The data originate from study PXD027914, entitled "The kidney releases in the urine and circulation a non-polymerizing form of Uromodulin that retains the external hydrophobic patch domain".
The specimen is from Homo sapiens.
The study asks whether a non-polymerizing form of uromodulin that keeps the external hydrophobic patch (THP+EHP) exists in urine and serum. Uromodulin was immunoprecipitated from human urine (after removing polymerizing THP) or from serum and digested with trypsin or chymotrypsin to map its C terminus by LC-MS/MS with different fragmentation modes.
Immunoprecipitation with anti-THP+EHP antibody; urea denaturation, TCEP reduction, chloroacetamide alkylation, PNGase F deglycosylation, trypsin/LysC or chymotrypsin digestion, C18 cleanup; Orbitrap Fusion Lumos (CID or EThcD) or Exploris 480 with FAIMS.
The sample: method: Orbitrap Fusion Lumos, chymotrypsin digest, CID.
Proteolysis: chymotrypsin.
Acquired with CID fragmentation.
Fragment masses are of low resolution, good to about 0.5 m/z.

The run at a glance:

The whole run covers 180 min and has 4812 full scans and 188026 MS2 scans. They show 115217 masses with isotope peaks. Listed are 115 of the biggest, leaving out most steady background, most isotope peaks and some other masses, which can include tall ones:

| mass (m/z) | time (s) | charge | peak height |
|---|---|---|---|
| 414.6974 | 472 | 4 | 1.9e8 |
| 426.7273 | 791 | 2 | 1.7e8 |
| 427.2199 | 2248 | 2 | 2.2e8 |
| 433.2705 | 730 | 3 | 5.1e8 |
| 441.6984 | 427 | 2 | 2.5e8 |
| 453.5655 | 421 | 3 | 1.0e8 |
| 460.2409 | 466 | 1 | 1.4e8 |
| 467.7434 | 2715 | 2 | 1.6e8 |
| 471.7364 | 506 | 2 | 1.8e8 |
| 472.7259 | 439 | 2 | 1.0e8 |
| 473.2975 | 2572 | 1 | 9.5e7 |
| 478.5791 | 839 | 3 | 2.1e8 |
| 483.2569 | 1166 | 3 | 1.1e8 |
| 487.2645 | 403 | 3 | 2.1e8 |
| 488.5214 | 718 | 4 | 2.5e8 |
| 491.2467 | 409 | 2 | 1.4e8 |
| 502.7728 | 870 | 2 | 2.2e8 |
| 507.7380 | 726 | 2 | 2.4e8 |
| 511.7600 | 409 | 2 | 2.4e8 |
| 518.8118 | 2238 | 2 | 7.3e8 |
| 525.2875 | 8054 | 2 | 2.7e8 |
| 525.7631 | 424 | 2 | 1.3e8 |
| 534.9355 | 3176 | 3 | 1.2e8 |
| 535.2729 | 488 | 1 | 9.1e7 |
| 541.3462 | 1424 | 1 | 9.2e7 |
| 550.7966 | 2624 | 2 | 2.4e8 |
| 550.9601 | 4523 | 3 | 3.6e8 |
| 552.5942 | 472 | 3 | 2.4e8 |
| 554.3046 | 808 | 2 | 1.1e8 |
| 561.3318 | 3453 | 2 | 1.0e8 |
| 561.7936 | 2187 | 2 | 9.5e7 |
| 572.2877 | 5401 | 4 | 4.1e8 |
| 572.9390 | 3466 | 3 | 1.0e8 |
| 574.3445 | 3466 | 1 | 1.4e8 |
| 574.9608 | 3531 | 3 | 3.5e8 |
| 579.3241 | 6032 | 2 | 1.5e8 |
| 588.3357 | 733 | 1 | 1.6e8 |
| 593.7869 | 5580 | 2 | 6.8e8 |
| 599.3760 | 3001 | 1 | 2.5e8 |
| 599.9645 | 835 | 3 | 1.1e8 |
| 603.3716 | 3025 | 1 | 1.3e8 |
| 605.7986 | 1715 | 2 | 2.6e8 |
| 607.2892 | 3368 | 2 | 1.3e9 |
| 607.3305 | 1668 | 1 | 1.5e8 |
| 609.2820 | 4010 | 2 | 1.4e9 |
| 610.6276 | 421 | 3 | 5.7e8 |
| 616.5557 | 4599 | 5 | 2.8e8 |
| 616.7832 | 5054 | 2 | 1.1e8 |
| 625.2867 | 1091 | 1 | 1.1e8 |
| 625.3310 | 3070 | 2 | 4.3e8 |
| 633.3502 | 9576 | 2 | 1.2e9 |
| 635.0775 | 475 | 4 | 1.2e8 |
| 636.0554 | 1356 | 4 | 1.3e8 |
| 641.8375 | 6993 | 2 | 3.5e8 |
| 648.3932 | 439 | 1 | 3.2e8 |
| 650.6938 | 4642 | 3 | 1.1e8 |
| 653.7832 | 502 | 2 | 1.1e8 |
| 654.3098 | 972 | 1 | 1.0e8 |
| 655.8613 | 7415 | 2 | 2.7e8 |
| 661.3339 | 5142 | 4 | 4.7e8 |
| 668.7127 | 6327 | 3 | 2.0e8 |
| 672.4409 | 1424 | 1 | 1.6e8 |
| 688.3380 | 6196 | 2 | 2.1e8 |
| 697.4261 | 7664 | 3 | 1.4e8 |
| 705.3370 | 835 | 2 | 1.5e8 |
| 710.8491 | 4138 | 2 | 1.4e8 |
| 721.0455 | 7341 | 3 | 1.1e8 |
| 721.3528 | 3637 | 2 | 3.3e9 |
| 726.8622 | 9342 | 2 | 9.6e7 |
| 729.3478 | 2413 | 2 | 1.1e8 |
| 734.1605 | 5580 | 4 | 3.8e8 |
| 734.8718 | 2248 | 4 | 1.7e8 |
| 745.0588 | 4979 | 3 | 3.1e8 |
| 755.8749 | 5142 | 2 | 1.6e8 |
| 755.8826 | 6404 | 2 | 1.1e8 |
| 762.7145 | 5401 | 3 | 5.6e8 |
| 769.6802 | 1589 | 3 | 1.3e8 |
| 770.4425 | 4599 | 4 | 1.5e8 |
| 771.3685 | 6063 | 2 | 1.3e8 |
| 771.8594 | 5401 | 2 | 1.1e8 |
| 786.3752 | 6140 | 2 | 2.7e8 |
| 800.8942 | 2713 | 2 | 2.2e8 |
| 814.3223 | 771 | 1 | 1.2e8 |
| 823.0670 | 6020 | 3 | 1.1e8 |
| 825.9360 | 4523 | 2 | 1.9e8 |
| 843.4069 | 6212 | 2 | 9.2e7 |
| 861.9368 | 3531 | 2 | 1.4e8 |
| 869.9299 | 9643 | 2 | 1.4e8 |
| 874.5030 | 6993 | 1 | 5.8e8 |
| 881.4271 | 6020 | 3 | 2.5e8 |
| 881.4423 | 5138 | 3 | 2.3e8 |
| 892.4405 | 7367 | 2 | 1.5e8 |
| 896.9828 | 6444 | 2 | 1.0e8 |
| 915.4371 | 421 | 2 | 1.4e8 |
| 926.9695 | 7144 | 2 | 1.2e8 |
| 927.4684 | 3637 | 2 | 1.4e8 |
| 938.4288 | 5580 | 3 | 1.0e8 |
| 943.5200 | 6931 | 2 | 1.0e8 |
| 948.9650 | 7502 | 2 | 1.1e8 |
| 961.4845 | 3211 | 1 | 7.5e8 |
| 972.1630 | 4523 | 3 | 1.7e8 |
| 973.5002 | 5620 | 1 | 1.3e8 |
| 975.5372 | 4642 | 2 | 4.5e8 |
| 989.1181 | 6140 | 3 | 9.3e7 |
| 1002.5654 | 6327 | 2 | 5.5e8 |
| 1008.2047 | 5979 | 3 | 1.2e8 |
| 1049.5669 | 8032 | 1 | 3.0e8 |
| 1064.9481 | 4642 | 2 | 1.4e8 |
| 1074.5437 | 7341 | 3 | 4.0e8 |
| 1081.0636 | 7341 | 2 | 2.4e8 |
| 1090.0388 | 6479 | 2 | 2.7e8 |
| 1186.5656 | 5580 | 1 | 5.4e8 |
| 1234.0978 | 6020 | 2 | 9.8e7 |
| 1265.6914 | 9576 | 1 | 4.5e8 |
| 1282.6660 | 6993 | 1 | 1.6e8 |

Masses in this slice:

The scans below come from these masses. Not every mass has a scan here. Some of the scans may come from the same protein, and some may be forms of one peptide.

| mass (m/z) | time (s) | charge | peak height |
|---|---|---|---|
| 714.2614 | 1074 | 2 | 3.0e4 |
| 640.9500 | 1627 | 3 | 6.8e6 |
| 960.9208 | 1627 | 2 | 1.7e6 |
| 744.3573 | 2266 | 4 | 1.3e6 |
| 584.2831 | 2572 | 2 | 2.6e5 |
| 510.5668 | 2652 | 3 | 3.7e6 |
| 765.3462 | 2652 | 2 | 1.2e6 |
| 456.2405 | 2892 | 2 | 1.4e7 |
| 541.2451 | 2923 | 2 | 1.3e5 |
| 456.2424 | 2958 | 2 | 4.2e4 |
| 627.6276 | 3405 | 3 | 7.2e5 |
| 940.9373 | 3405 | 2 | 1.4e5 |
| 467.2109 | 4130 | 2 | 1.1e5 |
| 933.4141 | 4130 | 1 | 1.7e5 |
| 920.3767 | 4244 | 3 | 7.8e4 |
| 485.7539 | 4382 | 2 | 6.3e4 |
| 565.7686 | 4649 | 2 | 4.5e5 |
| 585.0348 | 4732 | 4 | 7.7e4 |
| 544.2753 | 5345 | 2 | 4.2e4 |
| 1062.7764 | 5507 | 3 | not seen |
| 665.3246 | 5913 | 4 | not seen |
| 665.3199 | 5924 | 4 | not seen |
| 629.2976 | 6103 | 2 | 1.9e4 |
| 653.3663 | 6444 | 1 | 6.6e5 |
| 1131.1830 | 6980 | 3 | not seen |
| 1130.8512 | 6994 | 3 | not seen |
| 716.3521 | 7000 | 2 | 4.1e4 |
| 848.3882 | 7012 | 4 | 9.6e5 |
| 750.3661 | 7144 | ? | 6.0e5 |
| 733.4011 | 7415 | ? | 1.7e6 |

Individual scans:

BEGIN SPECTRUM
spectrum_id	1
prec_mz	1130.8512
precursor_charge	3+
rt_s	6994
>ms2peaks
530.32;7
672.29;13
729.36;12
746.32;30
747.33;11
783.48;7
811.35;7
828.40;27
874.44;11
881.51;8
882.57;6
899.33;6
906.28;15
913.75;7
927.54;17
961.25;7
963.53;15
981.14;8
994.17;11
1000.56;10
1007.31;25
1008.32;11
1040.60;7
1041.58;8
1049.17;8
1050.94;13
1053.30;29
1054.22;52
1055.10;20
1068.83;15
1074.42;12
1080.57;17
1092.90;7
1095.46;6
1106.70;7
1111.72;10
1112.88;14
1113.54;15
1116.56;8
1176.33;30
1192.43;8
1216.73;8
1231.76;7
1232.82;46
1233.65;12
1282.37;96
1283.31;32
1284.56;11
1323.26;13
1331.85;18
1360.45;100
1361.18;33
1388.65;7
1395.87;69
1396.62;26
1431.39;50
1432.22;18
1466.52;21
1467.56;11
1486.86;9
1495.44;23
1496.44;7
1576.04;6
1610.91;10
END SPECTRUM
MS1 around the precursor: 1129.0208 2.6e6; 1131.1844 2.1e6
Rank 1: VAAC[+57.0215]QAAGVVIEDWRAQVGC[+57.0215]EITC[+57.0215]PENSHY
Chance of being right: 0.99
Annotation: 530.32 -> b5, 672.29 -> b7, 729.36 -> b8, 746.32 -> y6, 747.33 -> y6 iso1, 783.48 -> y13²⁺, 811.35 -> b9-NH3, 828.40 -> b9, 906.28 -> y7, 913.75 -> b17²⁺, 927.54 -> b10, 1007.31 -> y8, 1008.32 -> y8 iso1, 1040.60 -> b11, 1054.22 -> y17²⁺, 1074.42 -> y28³⁺, 1111.72 -> y18²⁺, 1176.33 -> y19²⁺, 1192.43 -> b22²⁺, 1232.82 -> y20²⁺, 1282.37 -> y21²⁺, 1284.56 -> b13, 1323.26 -> b24²⁺, 1331.85 -> y22²⁺, 1360.45 -> y23²⁺, 1395.87 -> y24²⁺, 1431.39 -> y25²⁺, 1466.52 -> y12, 1467.56 -> y12 iso1, 1495.44 -> y26²⁺, 1610.91 -> y28²⁺

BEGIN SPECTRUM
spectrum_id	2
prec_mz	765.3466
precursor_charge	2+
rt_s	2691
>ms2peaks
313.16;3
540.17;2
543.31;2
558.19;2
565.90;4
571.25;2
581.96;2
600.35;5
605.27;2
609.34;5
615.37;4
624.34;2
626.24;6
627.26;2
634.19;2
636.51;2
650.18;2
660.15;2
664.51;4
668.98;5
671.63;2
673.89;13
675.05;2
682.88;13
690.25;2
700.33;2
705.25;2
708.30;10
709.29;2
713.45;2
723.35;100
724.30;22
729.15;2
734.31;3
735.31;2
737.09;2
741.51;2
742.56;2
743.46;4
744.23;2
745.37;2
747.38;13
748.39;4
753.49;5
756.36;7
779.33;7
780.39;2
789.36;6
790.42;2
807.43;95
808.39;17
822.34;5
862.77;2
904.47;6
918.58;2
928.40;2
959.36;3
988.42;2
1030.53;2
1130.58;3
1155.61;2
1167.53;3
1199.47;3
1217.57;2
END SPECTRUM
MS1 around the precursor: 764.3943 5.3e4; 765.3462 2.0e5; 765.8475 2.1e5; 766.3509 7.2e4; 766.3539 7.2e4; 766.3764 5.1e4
Rank 1: TTC[+57.0215]HAHVPPESFF
Chance of being right: 0.99
Annotation: 313.16 -> y2, 543.31 -> a5, 571.25 -> b5, 626.24 -> y5, 627.26 -> y5 iso1, 664.51 -> y11²⁺, 673.89 -> b12-H2O²⁺, 682.88 -> b12²⁺, 708.30 -> b6, 709.29 -> b6 iso1, 723.35 -> y6, 724.30 -> y6 iso1, 756.36 -> p-H2O²⁺, 779.33 -> a7, 789.36 -> b7-H2O, 790.42 -> b7-H2O iso1, 807.43 -> b7, 808.39 -> b7 iso1, 822.34 -> y7, 904.47 -> b8, 959.36 -> y8, 1130.58 -> b10, 1167.53 -> y10, 1199.47 -> b11-H2O, 1217.57 -> b11

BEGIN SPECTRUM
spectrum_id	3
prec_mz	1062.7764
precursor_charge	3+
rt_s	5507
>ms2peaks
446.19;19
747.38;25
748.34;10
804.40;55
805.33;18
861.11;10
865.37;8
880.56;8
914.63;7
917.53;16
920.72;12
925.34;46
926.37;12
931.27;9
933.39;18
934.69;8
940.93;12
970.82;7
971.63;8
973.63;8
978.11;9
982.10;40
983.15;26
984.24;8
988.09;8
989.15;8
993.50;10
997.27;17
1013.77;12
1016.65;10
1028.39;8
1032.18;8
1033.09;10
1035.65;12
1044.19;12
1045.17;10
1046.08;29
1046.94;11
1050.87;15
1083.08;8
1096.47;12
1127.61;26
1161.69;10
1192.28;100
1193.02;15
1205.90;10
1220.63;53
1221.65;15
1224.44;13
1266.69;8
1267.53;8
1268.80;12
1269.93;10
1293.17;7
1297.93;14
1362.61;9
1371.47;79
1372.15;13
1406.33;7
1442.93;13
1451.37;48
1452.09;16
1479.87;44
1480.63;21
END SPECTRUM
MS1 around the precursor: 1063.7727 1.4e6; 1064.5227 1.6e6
Rank 1: DEC[+57.0215]RGSC[+57.0215]PTC[+57.0215]PEDRLEQYEGPGFC[+57.0215]GPL
Chance of being right: 0.99
Annotation: 446.19 -> y4, 747.38 -> y7, 748.34 -> y7 iso1, 804.40 -> y8, 805.33 -> y8 iso1, 861.11 -> b14²⁺ or y15-NH3²⁺, 865.37 -> b7, 914.63 -> b23³⁺, 917.53 -> b15²⁺, 933.39 -> y9, 982.10 -> b16²⁺, 1046.08 -> b17²⁺, 1096.47 -> y10, 1127.61 -> b18²⁺, 1161.69 -> y20²⁺, 1192.28 -> b19²⁺, 1220.63 -> b20²⁺, 1224.44 -> y11, 1371.47 -> b23²⁺, 1451.37 -> b24²⁺, 1479.87 -> b25²⁺

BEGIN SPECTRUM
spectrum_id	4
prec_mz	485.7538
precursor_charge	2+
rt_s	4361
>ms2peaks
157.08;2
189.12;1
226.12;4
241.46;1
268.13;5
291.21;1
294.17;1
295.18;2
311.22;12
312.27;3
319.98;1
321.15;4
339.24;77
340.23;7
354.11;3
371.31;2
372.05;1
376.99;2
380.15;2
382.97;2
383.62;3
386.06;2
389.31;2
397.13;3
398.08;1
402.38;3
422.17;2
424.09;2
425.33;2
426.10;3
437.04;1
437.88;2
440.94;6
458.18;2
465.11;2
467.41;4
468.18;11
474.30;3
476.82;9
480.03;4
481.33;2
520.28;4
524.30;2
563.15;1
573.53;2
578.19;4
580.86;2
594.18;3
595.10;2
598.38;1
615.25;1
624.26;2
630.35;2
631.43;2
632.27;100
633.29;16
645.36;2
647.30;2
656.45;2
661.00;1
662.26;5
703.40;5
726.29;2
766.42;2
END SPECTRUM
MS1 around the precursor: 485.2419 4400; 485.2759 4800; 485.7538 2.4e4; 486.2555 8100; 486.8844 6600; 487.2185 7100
Rank 1: GPLAPGTGGPF
Chance of being right: 0.85
Annotation: 268.13 -> b3, 311.22 -> a4, 321.15 -> b4-H2O, 339.24 -> b4, 476.82 -> p-H2O²⁺, 594.18 -> b7, 632.27 -> y7, 703.40 -> y8

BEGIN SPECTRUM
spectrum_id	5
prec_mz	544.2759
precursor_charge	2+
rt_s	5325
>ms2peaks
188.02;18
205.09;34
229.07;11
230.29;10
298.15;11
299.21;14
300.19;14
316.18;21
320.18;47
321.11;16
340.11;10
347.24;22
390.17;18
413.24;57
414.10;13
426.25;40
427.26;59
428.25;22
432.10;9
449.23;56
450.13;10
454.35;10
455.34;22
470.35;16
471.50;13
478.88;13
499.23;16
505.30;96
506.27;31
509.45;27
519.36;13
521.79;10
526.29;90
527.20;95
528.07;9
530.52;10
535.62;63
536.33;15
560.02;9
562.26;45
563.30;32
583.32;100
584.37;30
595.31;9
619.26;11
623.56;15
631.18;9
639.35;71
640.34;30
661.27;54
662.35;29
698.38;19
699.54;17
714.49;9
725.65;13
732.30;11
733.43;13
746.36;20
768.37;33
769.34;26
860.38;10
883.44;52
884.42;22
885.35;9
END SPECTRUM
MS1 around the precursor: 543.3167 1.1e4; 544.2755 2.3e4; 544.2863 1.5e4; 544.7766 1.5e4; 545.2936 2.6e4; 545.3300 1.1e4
Rank 1: QAAGVVIEDW
Chance of being right: 0.99
Annotation: 205.09 -> y1, 320.18 -> y2, 427.26 -> b5, 428.25 -> b5 iso1, 449.23 -> y3, 450.13 -> y3 iso1, 526.29 -> b6, 535.62 -> p-H2O²⁺, 562.26 -> y4, 639.35 -> b7, 640.34 -> b7 iso1, 661.27 -> y5, 662.35 -> y5 iso1, 768.37 -> b8, 883.44 -> b9, 884.42 -> b9 iso1

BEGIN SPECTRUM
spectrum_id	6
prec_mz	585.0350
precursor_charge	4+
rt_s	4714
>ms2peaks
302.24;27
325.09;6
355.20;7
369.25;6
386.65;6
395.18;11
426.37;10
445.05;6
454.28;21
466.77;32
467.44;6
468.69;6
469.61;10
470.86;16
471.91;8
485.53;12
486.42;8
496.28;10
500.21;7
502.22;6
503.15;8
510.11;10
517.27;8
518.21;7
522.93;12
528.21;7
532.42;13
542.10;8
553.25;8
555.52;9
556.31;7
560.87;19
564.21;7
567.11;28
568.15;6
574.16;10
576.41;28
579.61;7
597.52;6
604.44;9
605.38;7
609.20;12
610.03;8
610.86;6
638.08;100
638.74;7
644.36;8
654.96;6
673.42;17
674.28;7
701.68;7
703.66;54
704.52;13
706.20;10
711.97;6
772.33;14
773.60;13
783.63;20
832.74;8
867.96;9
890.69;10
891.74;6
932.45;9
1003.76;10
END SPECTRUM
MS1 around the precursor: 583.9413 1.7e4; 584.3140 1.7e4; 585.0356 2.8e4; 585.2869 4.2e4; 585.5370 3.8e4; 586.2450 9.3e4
Rank 1: KGC[+57.0215]VLDVC[+57.0215]MGGGDRDILC[+57.0215]KAL
Chance of being right: 0.99
Annotation: 466.77 -> b8²⁺, 522.93 -> y14³⁺, 532.42 -> b9²⁺, 560.87 -> b10²⁺, 604.44 -> y5, 638.08 -> y12²⁺, 673.42 -> b6, 674.28 -> b6 iso1, 703.66 -> y13²⁺, 772.33 -> b7, 783.63 -> y14²⁺, 890.69 -> y16²⁺, 932.45 -> b8

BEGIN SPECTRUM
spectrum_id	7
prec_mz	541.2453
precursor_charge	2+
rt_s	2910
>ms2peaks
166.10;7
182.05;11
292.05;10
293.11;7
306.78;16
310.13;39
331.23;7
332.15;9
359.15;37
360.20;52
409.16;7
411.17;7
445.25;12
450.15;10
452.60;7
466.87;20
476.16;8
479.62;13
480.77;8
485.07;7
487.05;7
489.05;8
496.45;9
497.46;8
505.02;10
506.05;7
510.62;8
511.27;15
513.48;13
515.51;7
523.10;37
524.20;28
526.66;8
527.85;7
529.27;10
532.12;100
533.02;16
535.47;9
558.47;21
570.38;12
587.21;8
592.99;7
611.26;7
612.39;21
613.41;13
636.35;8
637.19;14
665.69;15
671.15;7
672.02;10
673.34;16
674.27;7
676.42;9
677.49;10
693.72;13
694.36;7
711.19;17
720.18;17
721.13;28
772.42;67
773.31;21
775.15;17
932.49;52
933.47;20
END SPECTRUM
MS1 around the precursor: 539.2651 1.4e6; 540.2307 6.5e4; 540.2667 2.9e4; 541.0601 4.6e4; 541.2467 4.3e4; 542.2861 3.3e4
Against scan 6, the neutral mass is about 1255.63 Da lighter. Shared peaks include that scan's b6, b7, b8 and b8²⁺.
Rank 1: KGC[+57.0215]VLDVC[+57.0215]M
Chance of being right: 0.99
Annotation: 292.05 -> y2-H2O, 310.13 -> y2, 409.16 -> y3, 445.25 -> b4, 466.87 -> b8²⁺, 524.20 -> y4, 532.12 -> p-H2O²⁺, 558.47 -> b5, 637.19 -> y5, 673.34 -> b6, 674.27 -> b6 iso1, 772.42 -> b7, 773.31 -> b7 iso1, 932.49 -> b8, 933.47 -> b8 iso1

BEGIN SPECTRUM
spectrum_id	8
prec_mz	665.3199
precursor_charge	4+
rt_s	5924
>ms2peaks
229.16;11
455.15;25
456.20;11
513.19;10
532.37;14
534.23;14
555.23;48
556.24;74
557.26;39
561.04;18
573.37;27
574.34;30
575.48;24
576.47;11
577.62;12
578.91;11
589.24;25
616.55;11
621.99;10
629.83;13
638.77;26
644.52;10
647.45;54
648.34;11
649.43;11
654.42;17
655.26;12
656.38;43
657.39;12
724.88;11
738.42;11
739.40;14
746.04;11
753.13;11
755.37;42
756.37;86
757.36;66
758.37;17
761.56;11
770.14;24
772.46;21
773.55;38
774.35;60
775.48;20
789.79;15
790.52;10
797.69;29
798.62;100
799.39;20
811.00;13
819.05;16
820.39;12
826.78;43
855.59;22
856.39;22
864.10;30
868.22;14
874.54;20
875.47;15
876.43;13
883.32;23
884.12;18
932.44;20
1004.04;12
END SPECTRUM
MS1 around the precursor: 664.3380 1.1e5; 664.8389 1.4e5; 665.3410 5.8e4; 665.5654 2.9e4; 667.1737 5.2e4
Compared with scan 6, the neutral mass is about 321.14 Da heavier. Recurring here: scan 6's b7, b8, b9²⁺ and b10²⁺. Moved by the same mass, divided by the ion's charge: that scan's y12²⁺ to 798.62 (y15²⁺ here), y13²⁺ to 864.10 (y16²⁺ here).
Rank 1: KGC[+57.0215]VLDVC[+57.0215]MGGGDRDILC[+57.0215]KALASY
Chance of being right: 0.99
Annotation: 532.37 -> b9²⁺, 561.04 -> b10²⁺, 589.24 -> b11²⁺, 755.37 -> b7-NH3, 770.14 -> y14²⁺, 772.46 -> b7, 798.62 -> y15²⁺, 811.00 -> b15²⁺, 826.78 -> b23³⁺, 864.10 -> y16²⁺, 932.44 -> b8, 1004.04 -> b18²⁺

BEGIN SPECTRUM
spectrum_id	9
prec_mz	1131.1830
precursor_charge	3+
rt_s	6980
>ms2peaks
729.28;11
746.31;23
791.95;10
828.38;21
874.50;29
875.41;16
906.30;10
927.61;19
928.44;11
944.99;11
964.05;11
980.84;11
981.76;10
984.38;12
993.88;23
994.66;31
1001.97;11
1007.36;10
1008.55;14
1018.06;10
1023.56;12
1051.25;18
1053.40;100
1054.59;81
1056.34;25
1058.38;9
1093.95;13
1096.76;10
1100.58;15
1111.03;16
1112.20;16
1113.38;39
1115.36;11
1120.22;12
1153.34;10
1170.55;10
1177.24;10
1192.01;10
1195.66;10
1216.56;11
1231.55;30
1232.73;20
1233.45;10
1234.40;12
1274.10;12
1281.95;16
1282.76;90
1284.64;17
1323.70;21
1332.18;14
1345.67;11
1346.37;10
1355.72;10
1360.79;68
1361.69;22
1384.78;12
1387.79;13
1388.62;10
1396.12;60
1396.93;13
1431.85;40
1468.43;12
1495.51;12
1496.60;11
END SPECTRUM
Against scan 1, this peptide measures about 1.00 Da heavier. Shared peaks include that scan's y7, y8, y18²⁺, y21²⁺, y22²⁺, y23²⁺, y24²⁺ and y25²⁺.
Rank 1: VAAC[+57.0215]QAAGVVIEDWRAQ[+0.9840]VGC[+57.0215]EITC[+57.0215]PENSHY
Chance of being right: 0.80
Annotation: 729.28 -> b8 or y6-NH3, 746.31 -> y6, 828.38 -> b9, 906.30 -> y7, 927.61 -> b10, 928.44 -> b10 iso1, 1007.36 -> y8, 1023.56 -> b11-NH3, 1112.20 -> y18²⁺, 1231.55 -> y10-H2O, 1232.73 -> y10-H2O iso1, 1282.76 -> y21²⁺, 1284.64 -> b13, 1332.18 -> y22²⁺, 1360.79 -> y23²⁺, 1396.12 -> y24²⁺, 1431.85 -> y25²⁺

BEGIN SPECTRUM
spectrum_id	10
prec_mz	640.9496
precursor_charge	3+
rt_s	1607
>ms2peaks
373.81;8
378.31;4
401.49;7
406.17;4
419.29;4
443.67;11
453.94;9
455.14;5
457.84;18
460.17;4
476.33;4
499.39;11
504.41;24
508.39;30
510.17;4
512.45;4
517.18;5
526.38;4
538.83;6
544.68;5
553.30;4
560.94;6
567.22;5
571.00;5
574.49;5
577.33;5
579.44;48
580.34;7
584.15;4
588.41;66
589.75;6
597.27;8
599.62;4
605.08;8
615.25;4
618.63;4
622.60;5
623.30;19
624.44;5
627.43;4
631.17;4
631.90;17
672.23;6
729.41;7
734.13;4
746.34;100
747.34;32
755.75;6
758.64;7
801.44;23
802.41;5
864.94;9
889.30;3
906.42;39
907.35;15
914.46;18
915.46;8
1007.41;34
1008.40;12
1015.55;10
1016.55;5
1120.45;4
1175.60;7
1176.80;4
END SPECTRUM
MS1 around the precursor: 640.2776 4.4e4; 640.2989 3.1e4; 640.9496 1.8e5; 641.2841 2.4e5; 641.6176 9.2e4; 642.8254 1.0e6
Against scan 1, this peptide measures about 1469.70 Da lighter. The peaks in common include that scan's y6, y7 and y8. Shifted by that mass, divided by the ion's charge: scan 1's b22²⁺ to 457.84 (b8²⁺ here), b24²⁺ to 588.41 (b10²⁺ here).
Rank 1: RAQVGC[+57.0215]EITC[+57.0215]PENSHY
Chance of being right: 0.99
Annotation: 373.81 -> y6²⁺, 406.17 -> y3, 453.94 -> y7²⁺, 457.84 -> b8²⁺, 499.39 -> b9-H2O²⁺, 504.41 -> y8²⁺, 508.39 -> b9²⁺, 512.45 -> b5, 560.94 -> y9²⁺, 579.44 -> b10-H2O²⁺, 588.41 -> b10²⁺, 746.34 -> y6, 747.34 -> y6 iso1, 801.44 -> b7, 802.41 -> b7 iso1, 906.42 -> y7, 907.35 -> y7 iso1, 914.46 -> b8, 915.46 -> b8 iso1, 1007.41 -> y8, 1008.40 -> y8 iso1, 1015.55 -> b9, 1016.55 -> b9 iso1, 1120.45 -> y9, 1175.60 -> b10, 1176.80 -> b10 iso1

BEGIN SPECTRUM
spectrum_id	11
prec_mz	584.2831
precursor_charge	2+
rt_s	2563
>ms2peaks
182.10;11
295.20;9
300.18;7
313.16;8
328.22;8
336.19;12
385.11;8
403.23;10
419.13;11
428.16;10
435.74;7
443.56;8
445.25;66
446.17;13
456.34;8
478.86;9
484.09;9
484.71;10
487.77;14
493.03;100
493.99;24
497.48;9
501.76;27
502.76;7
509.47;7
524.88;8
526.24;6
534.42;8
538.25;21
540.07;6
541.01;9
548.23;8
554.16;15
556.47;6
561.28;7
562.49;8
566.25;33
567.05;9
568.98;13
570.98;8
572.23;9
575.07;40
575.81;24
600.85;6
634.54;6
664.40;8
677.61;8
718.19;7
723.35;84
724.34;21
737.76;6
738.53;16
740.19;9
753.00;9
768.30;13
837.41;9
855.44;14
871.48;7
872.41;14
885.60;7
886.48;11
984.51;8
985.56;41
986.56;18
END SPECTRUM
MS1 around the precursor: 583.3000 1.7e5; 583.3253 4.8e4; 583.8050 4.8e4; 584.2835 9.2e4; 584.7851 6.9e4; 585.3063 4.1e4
Compared with scan 2, the neutral mass is about 362.13 Da lighter. Recurring here: scan 2's y2 and y6. Moved by the same mass: that scan's b7 to 445.25 (b4 here), b10 to 768.30 (b7 here), b11 to 855.44 (b8 here).
Rank 1: HAHVPPESFF
Chance of being right: 0.80
Annotation: 295.20 -> y2-H2O, 313.16 -> y2, 328.22 -> b3-H2O, 445.25 -> b4, 446.17 -> b4 iso1, 575.07 -> p-H2O²⁺, 723.35 -> y6, 724.34 -> y6 iso1, 768.30 -> b7, 837.41 -> b8-H2O, 855.44 -> b8, 984.51 -> b9-H2O

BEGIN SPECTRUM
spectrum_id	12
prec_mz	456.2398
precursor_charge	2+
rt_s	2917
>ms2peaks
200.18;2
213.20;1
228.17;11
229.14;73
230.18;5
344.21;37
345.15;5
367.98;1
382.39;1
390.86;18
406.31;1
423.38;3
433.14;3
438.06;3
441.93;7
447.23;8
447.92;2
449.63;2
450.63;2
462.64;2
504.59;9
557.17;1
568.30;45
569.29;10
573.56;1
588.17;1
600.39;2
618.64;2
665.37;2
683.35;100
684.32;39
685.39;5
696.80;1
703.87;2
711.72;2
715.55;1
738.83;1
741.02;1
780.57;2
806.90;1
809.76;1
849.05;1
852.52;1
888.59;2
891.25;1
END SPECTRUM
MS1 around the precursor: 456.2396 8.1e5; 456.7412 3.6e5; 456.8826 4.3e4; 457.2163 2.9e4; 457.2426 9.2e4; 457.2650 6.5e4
Rank 1: RAPGWDPL
Chance of being right: 0.99
Annotation: 200.18 -> a2, 228.17 -> b2, 229.14 -> y2, 344.21 -> y3, 390.86 -> b7²⁺, 447.23 -> p-H2O²⁺, 568.30 -> b5, 683.35 -> b6, 684.32 -> y6, 685.39 -> y6 iso1, 780.57 -> b7

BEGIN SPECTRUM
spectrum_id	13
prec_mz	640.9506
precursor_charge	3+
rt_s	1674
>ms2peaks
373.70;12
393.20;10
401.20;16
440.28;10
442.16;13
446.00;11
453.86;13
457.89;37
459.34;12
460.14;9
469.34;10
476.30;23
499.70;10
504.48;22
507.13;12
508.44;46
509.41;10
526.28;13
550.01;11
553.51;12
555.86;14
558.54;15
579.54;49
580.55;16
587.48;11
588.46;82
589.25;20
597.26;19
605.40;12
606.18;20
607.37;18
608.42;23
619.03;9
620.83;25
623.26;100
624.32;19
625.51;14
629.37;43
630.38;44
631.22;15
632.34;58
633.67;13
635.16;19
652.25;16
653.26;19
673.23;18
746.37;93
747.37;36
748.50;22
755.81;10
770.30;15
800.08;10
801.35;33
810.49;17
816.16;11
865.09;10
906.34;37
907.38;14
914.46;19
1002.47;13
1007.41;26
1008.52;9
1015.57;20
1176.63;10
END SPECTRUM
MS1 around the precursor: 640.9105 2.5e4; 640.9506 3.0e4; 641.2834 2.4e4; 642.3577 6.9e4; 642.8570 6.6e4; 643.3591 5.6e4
Same precursor as scan 10. Recurring here: that scan's b9²⁺, b10²⁺, y6, y6²⁺, y7, y7²⁺, y8 and y8²⁺.
Rank 1: RAQVGC[+57.0215]EITC[+57.0215]PENSHY
Chance of being right: 0.90
Annotation: 373.70 -> y6²⁺, 401.20 -> b7²⁺, 453.86 -> y7²⁺, 457.89 -> b8²⁺, 504.48 -> y8²⁺, 508.44 -> b9²⁺, 588.46 -> b10²⁺, 635.16 -> p-H2O³⁺, 746.37 -> y6, 747.37 -> y6 iso1, 801.35 -> b7, 906.34 -> y7, 907.38 -> y7 iso1, 914.46 -> b8, 1007.41 -> y8, 1008.52 -> y8 iso1, 1015.57 -> b9

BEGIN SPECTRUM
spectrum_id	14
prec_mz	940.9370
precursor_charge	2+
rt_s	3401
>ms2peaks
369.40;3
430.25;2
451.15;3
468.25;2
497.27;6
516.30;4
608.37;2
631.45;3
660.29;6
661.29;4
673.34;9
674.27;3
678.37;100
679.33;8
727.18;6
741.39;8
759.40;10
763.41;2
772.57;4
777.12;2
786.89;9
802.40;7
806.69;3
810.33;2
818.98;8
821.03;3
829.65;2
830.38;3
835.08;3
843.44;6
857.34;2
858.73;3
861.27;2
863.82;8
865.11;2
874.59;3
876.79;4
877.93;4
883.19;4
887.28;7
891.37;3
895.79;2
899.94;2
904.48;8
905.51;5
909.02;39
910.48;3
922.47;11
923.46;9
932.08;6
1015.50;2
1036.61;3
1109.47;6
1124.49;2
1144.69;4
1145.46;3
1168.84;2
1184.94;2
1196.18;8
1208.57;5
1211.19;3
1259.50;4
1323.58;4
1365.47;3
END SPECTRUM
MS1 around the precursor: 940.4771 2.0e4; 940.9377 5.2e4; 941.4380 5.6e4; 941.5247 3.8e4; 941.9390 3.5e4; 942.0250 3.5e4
Against scan 7, this peptide measures about 799.38 Da heavier. Recurring here: that scan's b6. Shifted by that mass: that scan's y2 to 1109.47 (y10 here), y3 to 1208.57 (y11 here), y4 to 1323.58 (y12 here).
Rank 1: KGC[+57.0215]VLDVC[+57.0215]M[+15.9949]GGGDRDIL
Chance of being right: 0.99
Annotation: 516.30 -> y4, 631.45 -> y5, 673.34 -> b6, 674.27 -> b6 iso1, 759.40 -> y14-H2O²⁺, 802.40 -> y8, 818.98 -> b15²⁺, 904.48 -> a8, 932.08 -> p-H2O²⁺, 1109.47 -> y10, 1208.57 -> y11, 1323.58 -> y12, 1365.47 -> b13

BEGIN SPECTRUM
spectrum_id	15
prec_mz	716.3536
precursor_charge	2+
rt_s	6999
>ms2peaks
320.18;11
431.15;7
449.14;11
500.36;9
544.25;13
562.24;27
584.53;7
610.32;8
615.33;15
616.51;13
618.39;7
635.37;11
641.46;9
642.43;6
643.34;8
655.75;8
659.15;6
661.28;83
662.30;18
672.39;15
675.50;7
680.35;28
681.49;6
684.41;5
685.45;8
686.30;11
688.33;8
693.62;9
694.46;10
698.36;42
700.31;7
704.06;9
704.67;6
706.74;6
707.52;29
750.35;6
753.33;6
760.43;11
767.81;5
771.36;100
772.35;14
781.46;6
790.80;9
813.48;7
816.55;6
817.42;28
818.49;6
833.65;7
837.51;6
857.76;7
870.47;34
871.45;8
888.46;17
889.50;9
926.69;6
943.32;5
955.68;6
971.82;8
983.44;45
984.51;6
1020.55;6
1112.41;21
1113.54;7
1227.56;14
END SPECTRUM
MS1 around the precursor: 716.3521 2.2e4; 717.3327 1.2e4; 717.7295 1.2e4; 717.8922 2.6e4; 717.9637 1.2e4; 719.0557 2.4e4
Relative to scan 5, the neutral mass is about 344.16 Da heavier. The peaks in common include that scan's y2, y3, y4 and y5. Moved by the same mass: scan 5's b5 to 771.36 (b9 here), b6 to 870.47 (b10 here), b7 to 983.44 (b11 here), b9 to 1227.56 (b13 here).
Rank 1: VAACQAAGVVIEDW
Chance of being right: 0.99
Annotation: 320.18 -> y2, 431.15 -> y3-H2O, 449.14 -> y3, 544.25 -> b6, 562.24 -> y4, 615.33 -> b7, 643.34 -> y5-H2O, 661.28 -> y5, 662.30 -> y5 iso1, 672.39 -> b8, 707.52 -> p-H2O²⁺, 753.33 -> b9-H2O, 760.43 -> y6, 771.36 -> b9, 772.35 -> b9 iso1, 817.42 -> y7, 818.49 -> y7 iso1, 870.47 -> b10, 871.45 -> b10 iso1, 888.46 -> y8, 889.50 -> y8 iso1, 983.44 -> b11, 984.51 -> b11 iso1, 1227.56 -> b13

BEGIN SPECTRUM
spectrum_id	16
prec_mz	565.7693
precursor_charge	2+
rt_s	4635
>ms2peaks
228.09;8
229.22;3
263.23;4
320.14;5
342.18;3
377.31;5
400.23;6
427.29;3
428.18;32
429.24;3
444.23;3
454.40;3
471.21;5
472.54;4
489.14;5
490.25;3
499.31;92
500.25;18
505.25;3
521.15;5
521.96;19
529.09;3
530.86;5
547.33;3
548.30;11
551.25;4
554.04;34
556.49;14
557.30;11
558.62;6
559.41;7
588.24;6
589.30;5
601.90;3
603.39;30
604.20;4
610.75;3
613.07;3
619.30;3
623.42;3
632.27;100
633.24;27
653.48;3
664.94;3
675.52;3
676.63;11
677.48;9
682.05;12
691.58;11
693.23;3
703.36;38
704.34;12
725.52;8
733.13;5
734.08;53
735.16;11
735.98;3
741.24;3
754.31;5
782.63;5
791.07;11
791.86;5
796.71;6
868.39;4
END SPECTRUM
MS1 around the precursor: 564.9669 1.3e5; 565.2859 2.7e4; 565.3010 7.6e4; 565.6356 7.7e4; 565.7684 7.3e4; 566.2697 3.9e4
Against scan 4, the neutral mass is about 160.03 Da heavier. The peaks in common include scan 4's y7 and y8. Shifted by that mass: scan 4's b3 to 428.18 (b4 here), b4 to 499.31 (b5 here), b7 to 754.31 (b8 here).
Rank 1: C[+57.0215]GPLAPGTGGPF
Chance of being right: 0.99
Annotation: 263.23 -> y2, 320.14 -> y3, 377.31 -> y4, 400.23 -> a4, 428.18 -> b4, 429.24 -> b4 iso1, 471.21 -> a5, 499.31 -> b5, 500.25 -> b5 iso1, 632.27 -> y7, 633.24 -> y7 iso1, 703.36 -> y8, 704.34 -> y8 iso1, 754.31 -> b8, 868.39 -> b10

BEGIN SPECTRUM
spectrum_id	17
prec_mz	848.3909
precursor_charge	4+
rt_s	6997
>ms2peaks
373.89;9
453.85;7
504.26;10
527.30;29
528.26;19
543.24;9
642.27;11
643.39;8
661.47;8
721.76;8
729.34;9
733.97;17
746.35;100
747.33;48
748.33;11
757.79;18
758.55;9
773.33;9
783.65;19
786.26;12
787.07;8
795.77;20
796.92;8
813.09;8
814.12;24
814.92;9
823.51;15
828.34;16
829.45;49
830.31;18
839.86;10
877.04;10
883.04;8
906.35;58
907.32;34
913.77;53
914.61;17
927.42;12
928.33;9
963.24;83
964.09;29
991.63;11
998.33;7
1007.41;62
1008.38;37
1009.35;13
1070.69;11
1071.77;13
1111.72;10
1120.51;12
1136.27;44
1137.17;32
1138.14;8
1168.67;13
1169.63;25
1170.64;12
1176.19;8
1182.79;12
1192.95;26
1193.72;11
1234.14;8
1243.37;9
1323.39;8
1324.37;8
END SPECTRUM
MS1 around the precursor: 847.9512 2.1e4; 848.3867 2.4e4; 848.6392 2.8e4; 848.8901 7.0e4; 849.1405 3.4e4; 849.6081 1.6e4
Same neutral mass as scan 1, in a different charge state and at about the same time. Shared peaks include that scan's b9, b10, b17²⁺, y6, y7, y8, y18²⁺ and y19²⁺.
Rank 1: VAAC[+57.0215]QAAGVVIEDWRAQVGC[+57.0215]EITC[+57.0215]PENSHY
Chance of being right: 0.99
Annotation: 373.89 -> y6²⁺, 453.85 -> y7²⁺, 504.26 -> y8²⁺, 729.34 -> b8, 733.97 -> y12²⁺, 746.35 -> y6, 747.33 -> y6 iso1, 814.12 -> b15²⁺, 828.34 -> b9, 883.04 -> y15²⁺, 906.35 -> y7, 907.32 -> y7 iso1, 913.77 -> b17²⁺, 927.42 -> b10, 928.33 -> b10 iso1, 963.24 -> b18²⁺, 991.63 -> b19²⁺, 1007.41 -> y8, 1008.38 -> y8 iso1, 1071.77 -> b20²⁺, 1111.72 -> y18²⁺, 1120.51 -> y9, 1136.27 -> b21²⁺, 1169.63 -> b12, 1170.64 -> b12 iso1, 1176.19 -> y19²⁺, 1192.95 -> b22²⁺, 1234.14 -> b23-H2O²⁺, 1243.37 -> b23²⁺

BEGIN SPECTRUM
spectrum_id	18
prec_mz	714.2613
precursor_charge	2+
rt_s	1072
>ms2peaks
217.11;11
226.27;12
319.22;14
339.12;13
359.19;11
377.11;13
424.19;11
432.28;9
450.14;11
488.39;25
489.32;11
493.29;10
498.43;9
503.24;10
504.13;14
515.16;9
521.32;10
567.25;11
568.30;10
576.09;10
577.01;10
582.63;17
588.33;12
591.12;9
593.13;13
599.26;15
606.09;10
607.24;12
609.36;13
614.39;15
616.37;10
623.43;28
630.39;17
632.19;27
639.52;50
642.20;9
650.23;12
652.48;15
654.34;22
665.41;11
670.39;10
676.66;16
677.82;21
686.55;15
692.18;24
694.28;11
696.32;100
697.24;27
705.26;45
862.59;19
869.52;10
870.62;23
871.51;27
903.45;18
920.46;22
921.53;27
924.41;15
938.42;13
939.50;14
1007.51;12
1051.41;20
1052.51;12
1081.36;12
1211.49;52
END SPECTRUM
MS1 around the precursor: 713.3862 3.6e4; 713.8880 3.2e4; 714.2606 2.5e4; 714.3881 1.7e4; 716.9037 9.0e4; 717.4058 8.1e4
Rank 1: C[+57.0215]WDEC[+57.0215]RGSC[+57.0215]PT
Chance of being right: 0.99
Annotation: 217.11 -> y2, 319.22 -> a2, 339.12 -> y6²⁺, 359.19 -> y3-H2O, 377.11 -> y3, 503.24 -> y5-H2O, 521.32 -> y5, 591.12 -> b4, 705.26 -> p-H2O²⁺, 1051.41 -> b8, 1052.51 -> b8 iso1, 1081.36 -> y9, 1211.49 -> b9

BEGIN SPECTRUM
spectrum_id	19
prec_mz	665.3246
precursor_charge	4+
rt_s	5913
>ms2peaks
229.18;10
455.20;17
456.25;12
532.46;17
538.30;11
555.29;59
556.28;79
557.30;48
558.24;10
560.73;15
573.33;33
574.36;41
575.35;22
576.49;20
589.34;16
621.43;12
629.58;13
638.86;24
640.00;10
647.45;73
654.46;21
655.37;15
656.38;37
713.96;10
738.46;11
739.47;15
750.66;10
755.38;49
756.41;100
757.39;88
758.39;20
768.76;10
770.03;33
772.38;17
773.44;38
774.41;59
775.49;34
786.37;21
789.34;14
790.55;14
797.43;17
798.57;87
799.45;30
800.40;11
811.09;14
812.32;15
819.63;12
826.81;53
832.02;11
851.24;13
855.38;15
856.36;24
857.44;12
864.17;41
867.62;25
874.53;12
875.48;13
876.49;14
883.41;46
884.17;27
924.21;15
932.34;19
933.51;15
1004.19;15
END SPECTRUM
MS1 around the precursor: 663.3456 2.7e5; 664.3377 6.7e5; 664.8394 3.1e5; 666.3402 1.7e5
Same precursor as scan 8 and at about the same time. Shared peaks include scan 8's b9²⁺, b10²⁺, b11²⁺, b15²⁺, b18²⁺, y14²⁺, y15²⁺ and y16²⁺.
Rank 1: KGC[+57.0215]VLDVC[+57.0215]MGGGDRDILC[+57.0215]KALASY
Chance of being right: 0.90
Annotation: 532.46 -> b9²⁺, 560.73 -> b10²⁺, 589.34 -> b11²⁺, 770.03 -> y14²⁺, 772.38 -> b7, 798.57 -> y15²⁺, 811.09 -> b15²⁺, 812.32 -> y7, 864.17 -> y16²⁺, 867.62 -> b16²⁺, 924.21 -> b17²⁺, 932.34 -> b8, 1004.19 -> b18²⁺

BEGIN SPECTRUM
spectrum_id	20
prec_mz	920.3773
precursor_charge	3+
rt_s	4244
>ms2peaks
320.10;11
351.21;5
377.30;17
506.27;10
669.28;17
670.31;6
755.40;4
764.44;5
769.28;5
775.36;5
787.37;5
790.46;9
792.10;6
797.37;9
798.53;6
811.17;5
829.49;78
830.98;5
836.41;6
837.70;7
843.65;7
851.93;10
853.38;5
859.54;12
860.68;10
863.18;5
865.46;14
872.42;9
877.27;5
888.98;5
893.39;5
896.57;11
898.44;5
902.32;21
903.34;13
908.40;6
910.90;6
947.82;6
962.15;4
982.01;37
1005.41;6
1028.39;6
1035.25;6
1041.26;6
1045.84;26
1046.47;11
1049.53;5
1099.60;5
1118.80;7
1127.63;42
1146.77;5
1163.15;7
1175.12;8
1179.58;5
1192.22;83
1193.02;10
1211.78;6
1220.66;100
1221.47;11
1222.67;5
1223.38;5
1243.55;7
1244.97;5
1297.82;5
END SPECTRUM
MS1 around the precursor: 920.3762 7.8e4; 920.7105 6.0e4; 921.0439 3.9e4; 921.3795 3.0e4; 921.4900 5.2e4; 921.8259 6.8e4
Relative to scan 3, this peptide measures about 427.20 Da lighter. Shared peaks include that scan's b16²⁺, b17²⁺, b18²⁺, b19²⁺ and b20²⁺. Moved by the same mass: scan 3's y7 to 320.10 (y3 here), y8 to 377.30 (y4 here), y9 to 506.27 (y5 here), y10 to 669.28 (y6 here), y11 to 797.37 (y7 here).
Rank 1: DEC[+57.0215]RGSC[+57.0215]PTC[+57.0215]PEDRLEQYEGPGF
Chance of being right: 0.99
Annotation: 320.10 -> y3, 377.30 -> y4, 506.27 -> y5, 669.28 -> y6, 670.31 -> y6 iso1, 797.37 -> y7, 851.93 -> b14-H2O²⁺, 865.46 -> b7 or b22³⁺, 982.01 -> b16²⁺, 1045.84 -> b17²⁺, 1127.63 -> b18²⁺, 1192.22 -> b19²⁺, 1220.66 -> b20²⁺, 1223.38 -> b10, 1297.82 -> b22²⁺

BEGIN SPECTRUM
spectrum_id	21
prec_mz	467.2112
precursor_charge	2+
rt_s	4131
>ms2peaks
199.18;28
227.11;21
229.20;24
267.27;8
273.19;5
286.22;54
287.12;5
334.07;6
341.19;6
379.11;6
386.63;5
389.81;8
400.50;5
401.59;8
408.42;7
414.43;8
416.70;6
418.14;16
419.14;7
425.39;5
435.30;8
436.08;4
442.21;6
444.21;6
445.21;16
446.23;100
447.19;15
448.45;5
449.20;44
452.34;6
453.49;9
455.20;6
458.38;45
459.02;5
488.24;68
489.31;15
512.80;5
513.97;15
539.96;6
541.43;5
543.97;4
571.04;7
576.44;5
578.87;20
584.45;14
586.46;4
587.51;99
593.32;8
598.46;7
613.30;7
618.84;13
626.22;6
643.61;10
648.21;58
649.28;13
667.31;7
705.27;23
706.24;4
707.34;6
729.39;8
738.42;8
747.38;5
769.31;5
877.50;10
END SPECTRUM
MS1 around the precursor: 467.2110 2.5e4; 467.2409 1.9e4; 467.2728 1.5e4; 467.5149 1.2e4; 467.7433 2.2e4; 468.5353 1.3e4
Rank 1: EGPGFC[+57.0215]GPL
Chance of being right: 0.99
Annotation: 229.20 -> y2, 286.22 -> y3, 341.19 -> b4, 446.23 -> y4, 447.19 -> y4 iso1, 458.38 -> p-H2O²⁺, 488.24 -> b5, 489.31 -> b5 iso1, 593.32 -> y5, 648.21 -> b6, 649.28 -> b6 iso1, 705.27 -> b7, 706.24 -> b7 iso1, 729.39 -> y7-H2O, 747.38 -> y7

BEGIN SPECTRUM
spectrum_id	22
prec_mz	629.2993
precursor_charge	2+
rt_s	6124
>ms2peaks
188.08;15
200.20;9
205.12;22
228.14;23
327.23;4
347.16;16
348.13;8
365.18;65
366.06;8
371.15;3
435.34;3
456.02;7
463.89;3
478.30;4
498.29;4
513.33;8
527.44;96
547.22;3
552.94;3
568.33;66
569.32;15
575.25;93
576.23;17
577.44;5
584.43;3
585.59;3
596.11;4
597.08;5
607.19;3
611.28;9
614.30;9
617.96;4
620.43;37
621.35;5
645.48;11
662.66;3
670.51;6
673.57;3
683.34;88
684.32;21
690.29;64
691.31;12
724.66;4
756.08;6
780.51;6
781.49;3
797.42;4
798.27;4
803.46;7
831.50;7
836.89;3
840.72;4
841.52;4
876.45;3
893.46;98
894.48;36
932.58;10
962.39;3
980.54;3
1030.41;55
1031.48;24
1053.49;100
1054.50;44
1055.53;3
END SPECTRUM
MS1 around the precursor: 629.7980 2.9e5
Compared with scan 12, this peptide measures about 346.12 Da heavier. The peaks in common include scan 12's b2, b5, b6 and b7. Moved by the same mass: that scan's y2 to 575.25 (y4 here), y3 to 690.29 (y5 here), y6 to 1030.41 (y8 here).
Rank 1: RAPGWDPLC[+57.0215]W
Chance of being right: 0.99
Annotation: 188.08 -> y1-NH3, 200.20 -> a2, 205.12 -> y1, 228.14 -> b2, 347.16 -> y2-H2O, 365.18 -> y2 or b4-NH3, 478.30 -> y3, 527.44 -> b9²⁺, 568.33 -> b5, 569.32 -> b5 iso1, 575.25 -> y4, 576.23 -> y4 iso1, 620.43 -> p-H2O²⁺, 683.34 -> b6, 684.32 -> b6 iso1, 690.29 -> y5, 691.31 -> y5 iso1, 780.51 -> b7, 781.49 -> b7 iso1, 893.46 -> b8, 894.48 -> b8 iso1, 1030.41 -> y8, 1031.48 -> y8 iso1, 1053.49 -> b9, 1054.50 -> b9 iso1

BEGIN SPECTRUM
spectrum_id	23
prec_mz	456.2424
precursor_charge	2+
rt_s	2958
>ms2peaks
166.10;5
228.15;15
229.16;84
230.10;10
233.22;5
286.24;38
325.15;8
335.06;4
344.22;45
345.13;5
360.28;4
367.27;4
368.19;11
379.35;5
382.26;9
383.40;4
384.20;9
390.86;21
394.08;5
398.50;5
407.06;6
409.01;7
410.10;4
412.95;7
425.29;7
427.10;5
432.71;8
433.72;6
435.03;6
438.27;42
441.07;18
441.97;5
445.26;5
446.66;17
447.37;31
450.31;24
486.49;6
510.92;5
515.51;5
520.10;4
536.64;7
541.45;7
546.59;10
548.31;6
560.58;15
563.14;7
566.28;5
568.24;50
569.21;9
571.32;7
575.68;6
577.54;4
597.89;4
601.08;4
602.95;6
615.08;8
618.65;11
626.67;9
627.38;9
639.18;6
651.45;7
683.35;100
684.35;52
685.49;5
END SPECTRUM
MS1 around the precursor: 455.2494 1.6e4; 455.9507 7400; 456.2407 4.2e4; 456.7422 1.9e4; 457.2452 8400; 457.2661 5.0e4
The same precursor as scan 12. Recurring here: scan 12's b2, b5, b6, b7²⁺, y2, y3 and y6.
Rank 1: RAPGWDPL
Chance of being right: 0.99
Annotation: 228.15 -> b2, 229.16 -> y2, 325.15 -> b3, 344.22 -> y3, 382.26 -> b4, 390.86 -> b7²⁺, 447.37 -> p-H2O²⁺, 568.24 -> b5, 569.21 -> b5 iso1, 683.35 -> b6, 684.35 -> y6, 685.49 -> y6 iso1

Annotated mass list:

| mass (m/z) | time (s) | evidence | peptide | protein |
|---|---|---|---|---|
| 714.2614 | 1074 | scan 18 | C[+57.0215]WDEC[+57.0215]RGSC[+57.0215]PT | FCGBP |
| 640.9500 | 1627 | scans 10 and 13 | RAQVGC[+57.0215]EITC[+57.0215]PENSHY | FCGBP |
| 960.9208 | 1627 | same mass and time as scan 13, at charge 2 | RAQVGC[+57.0215]EITC[+57.0215]PENSHY | FCGBP |
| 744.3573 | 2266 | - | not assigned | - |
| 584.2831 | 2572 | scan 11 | HAHVPPESFF (uncertain) | FCGBP, if the peptide is right |
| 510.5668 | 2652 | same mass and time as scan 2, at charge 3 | TTC[+57.0215]HAHVPPESFF | FCGBP |
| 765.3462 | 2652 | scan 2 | TTC[+57.0215]HAHVPPESFF | FCGBP |
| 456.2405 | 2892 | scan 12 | RAPGWDPL | FCGBP |
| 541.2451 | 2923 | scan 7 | KGC[+57.0215]VLDVC[+57.0215]M | FCGBP |
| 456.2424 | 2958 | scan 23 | RAPGWDPL | FCGBP |
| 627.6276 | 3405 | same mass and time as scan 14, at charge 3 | KGC[+57.0215]VLDVC[+57.0215]M[+15.9949]GGGDRDIL | FCGBP |
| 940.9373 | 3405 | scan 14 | KGC[+57.0215]VLDVC[+57.0215]M[+15.9949]GGGDRDIL | FCGBP |
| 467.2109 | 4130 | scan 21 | EGPGFC[+57.0215]GPL | FCGBP |
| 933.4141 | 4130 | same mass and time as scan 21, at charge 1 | EGPGFC[+57.0215]GPL | FCGBP |
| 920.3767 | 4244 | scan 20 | DEC[+57.0215]RGSC[+57.0215]PTC[+57.0215]PEDRLEQYEGPGF | FCGBP |
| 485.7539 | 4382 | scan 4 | GPLAPGTGGPF | FCGBP |
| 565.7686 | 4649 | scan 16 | C[+57.0215]GPLAPGTGGPF | FCGBP |
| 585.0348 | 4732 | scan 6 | KGC[+57.0215]VLDVC[+57.0215]MGGGDRDILC[+57.0215]KAL | FCGBP |
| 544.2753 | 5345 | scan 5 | QAAGVVIEDW | FCGBP |
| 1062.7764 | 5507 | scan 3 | DEC[+57.0215]RGSC[+57.0215]PTC[+57.0215]PEDRLEQYEGPGFC[+57.0215]GPL | FCGBP |
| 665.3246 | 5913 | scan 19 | KGC[+57.0215]VLDVC[+57.0215]MGGGDRDILC[+57.0215]KALASY | FCGBP |
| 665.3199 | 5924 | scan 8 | KGC[+57.0215]VLDVC[+57.0215]MGGGDRDILC[+57.0215]KALASY | FCGBP |
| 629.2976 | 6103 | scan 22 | RAPGWDPLC[+57.0215]W | FCGBP |
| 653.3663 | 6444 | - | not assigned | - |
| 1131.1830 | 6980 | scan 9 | VAAC[+57.0215]QAAGVVIEDWRAQ[+0.9840]VGC[+57.0215]EITC[+57.0215]PENSHY (uncertain) | FCGBP, if the peptide is right |
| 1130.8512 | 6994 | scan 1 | VAAC[+57.0215]QAAGVVIEDWRAQVGC[+57.0215]EITC[+57.0215]PENSHY | FCGBP |
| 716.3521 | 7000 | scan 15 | VAACQAAGVVIEDW | FCGBP |
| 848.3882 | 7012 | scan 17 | VAAC[+57.0215]QAAGVVIEDWRAQVGC[+57.0215]EITC[+57.0215]PENSHY | FCGBP |
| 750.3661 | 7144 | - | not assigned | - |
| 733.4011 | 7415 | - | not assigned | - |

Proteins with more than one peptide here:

- Scans 1, 2, 3, 4, 5, 6, 7, 8, 10, 12, 13, 14, 15, 16, 17, 18, 19, 20, 21, 22 and 23: 17 peptides of IgGFc-binding protein (FCGBP, Q9Y6R7). These scans cover residues 1845-1956 of its 5405 residues. Scans 9 and 11 may belong here too.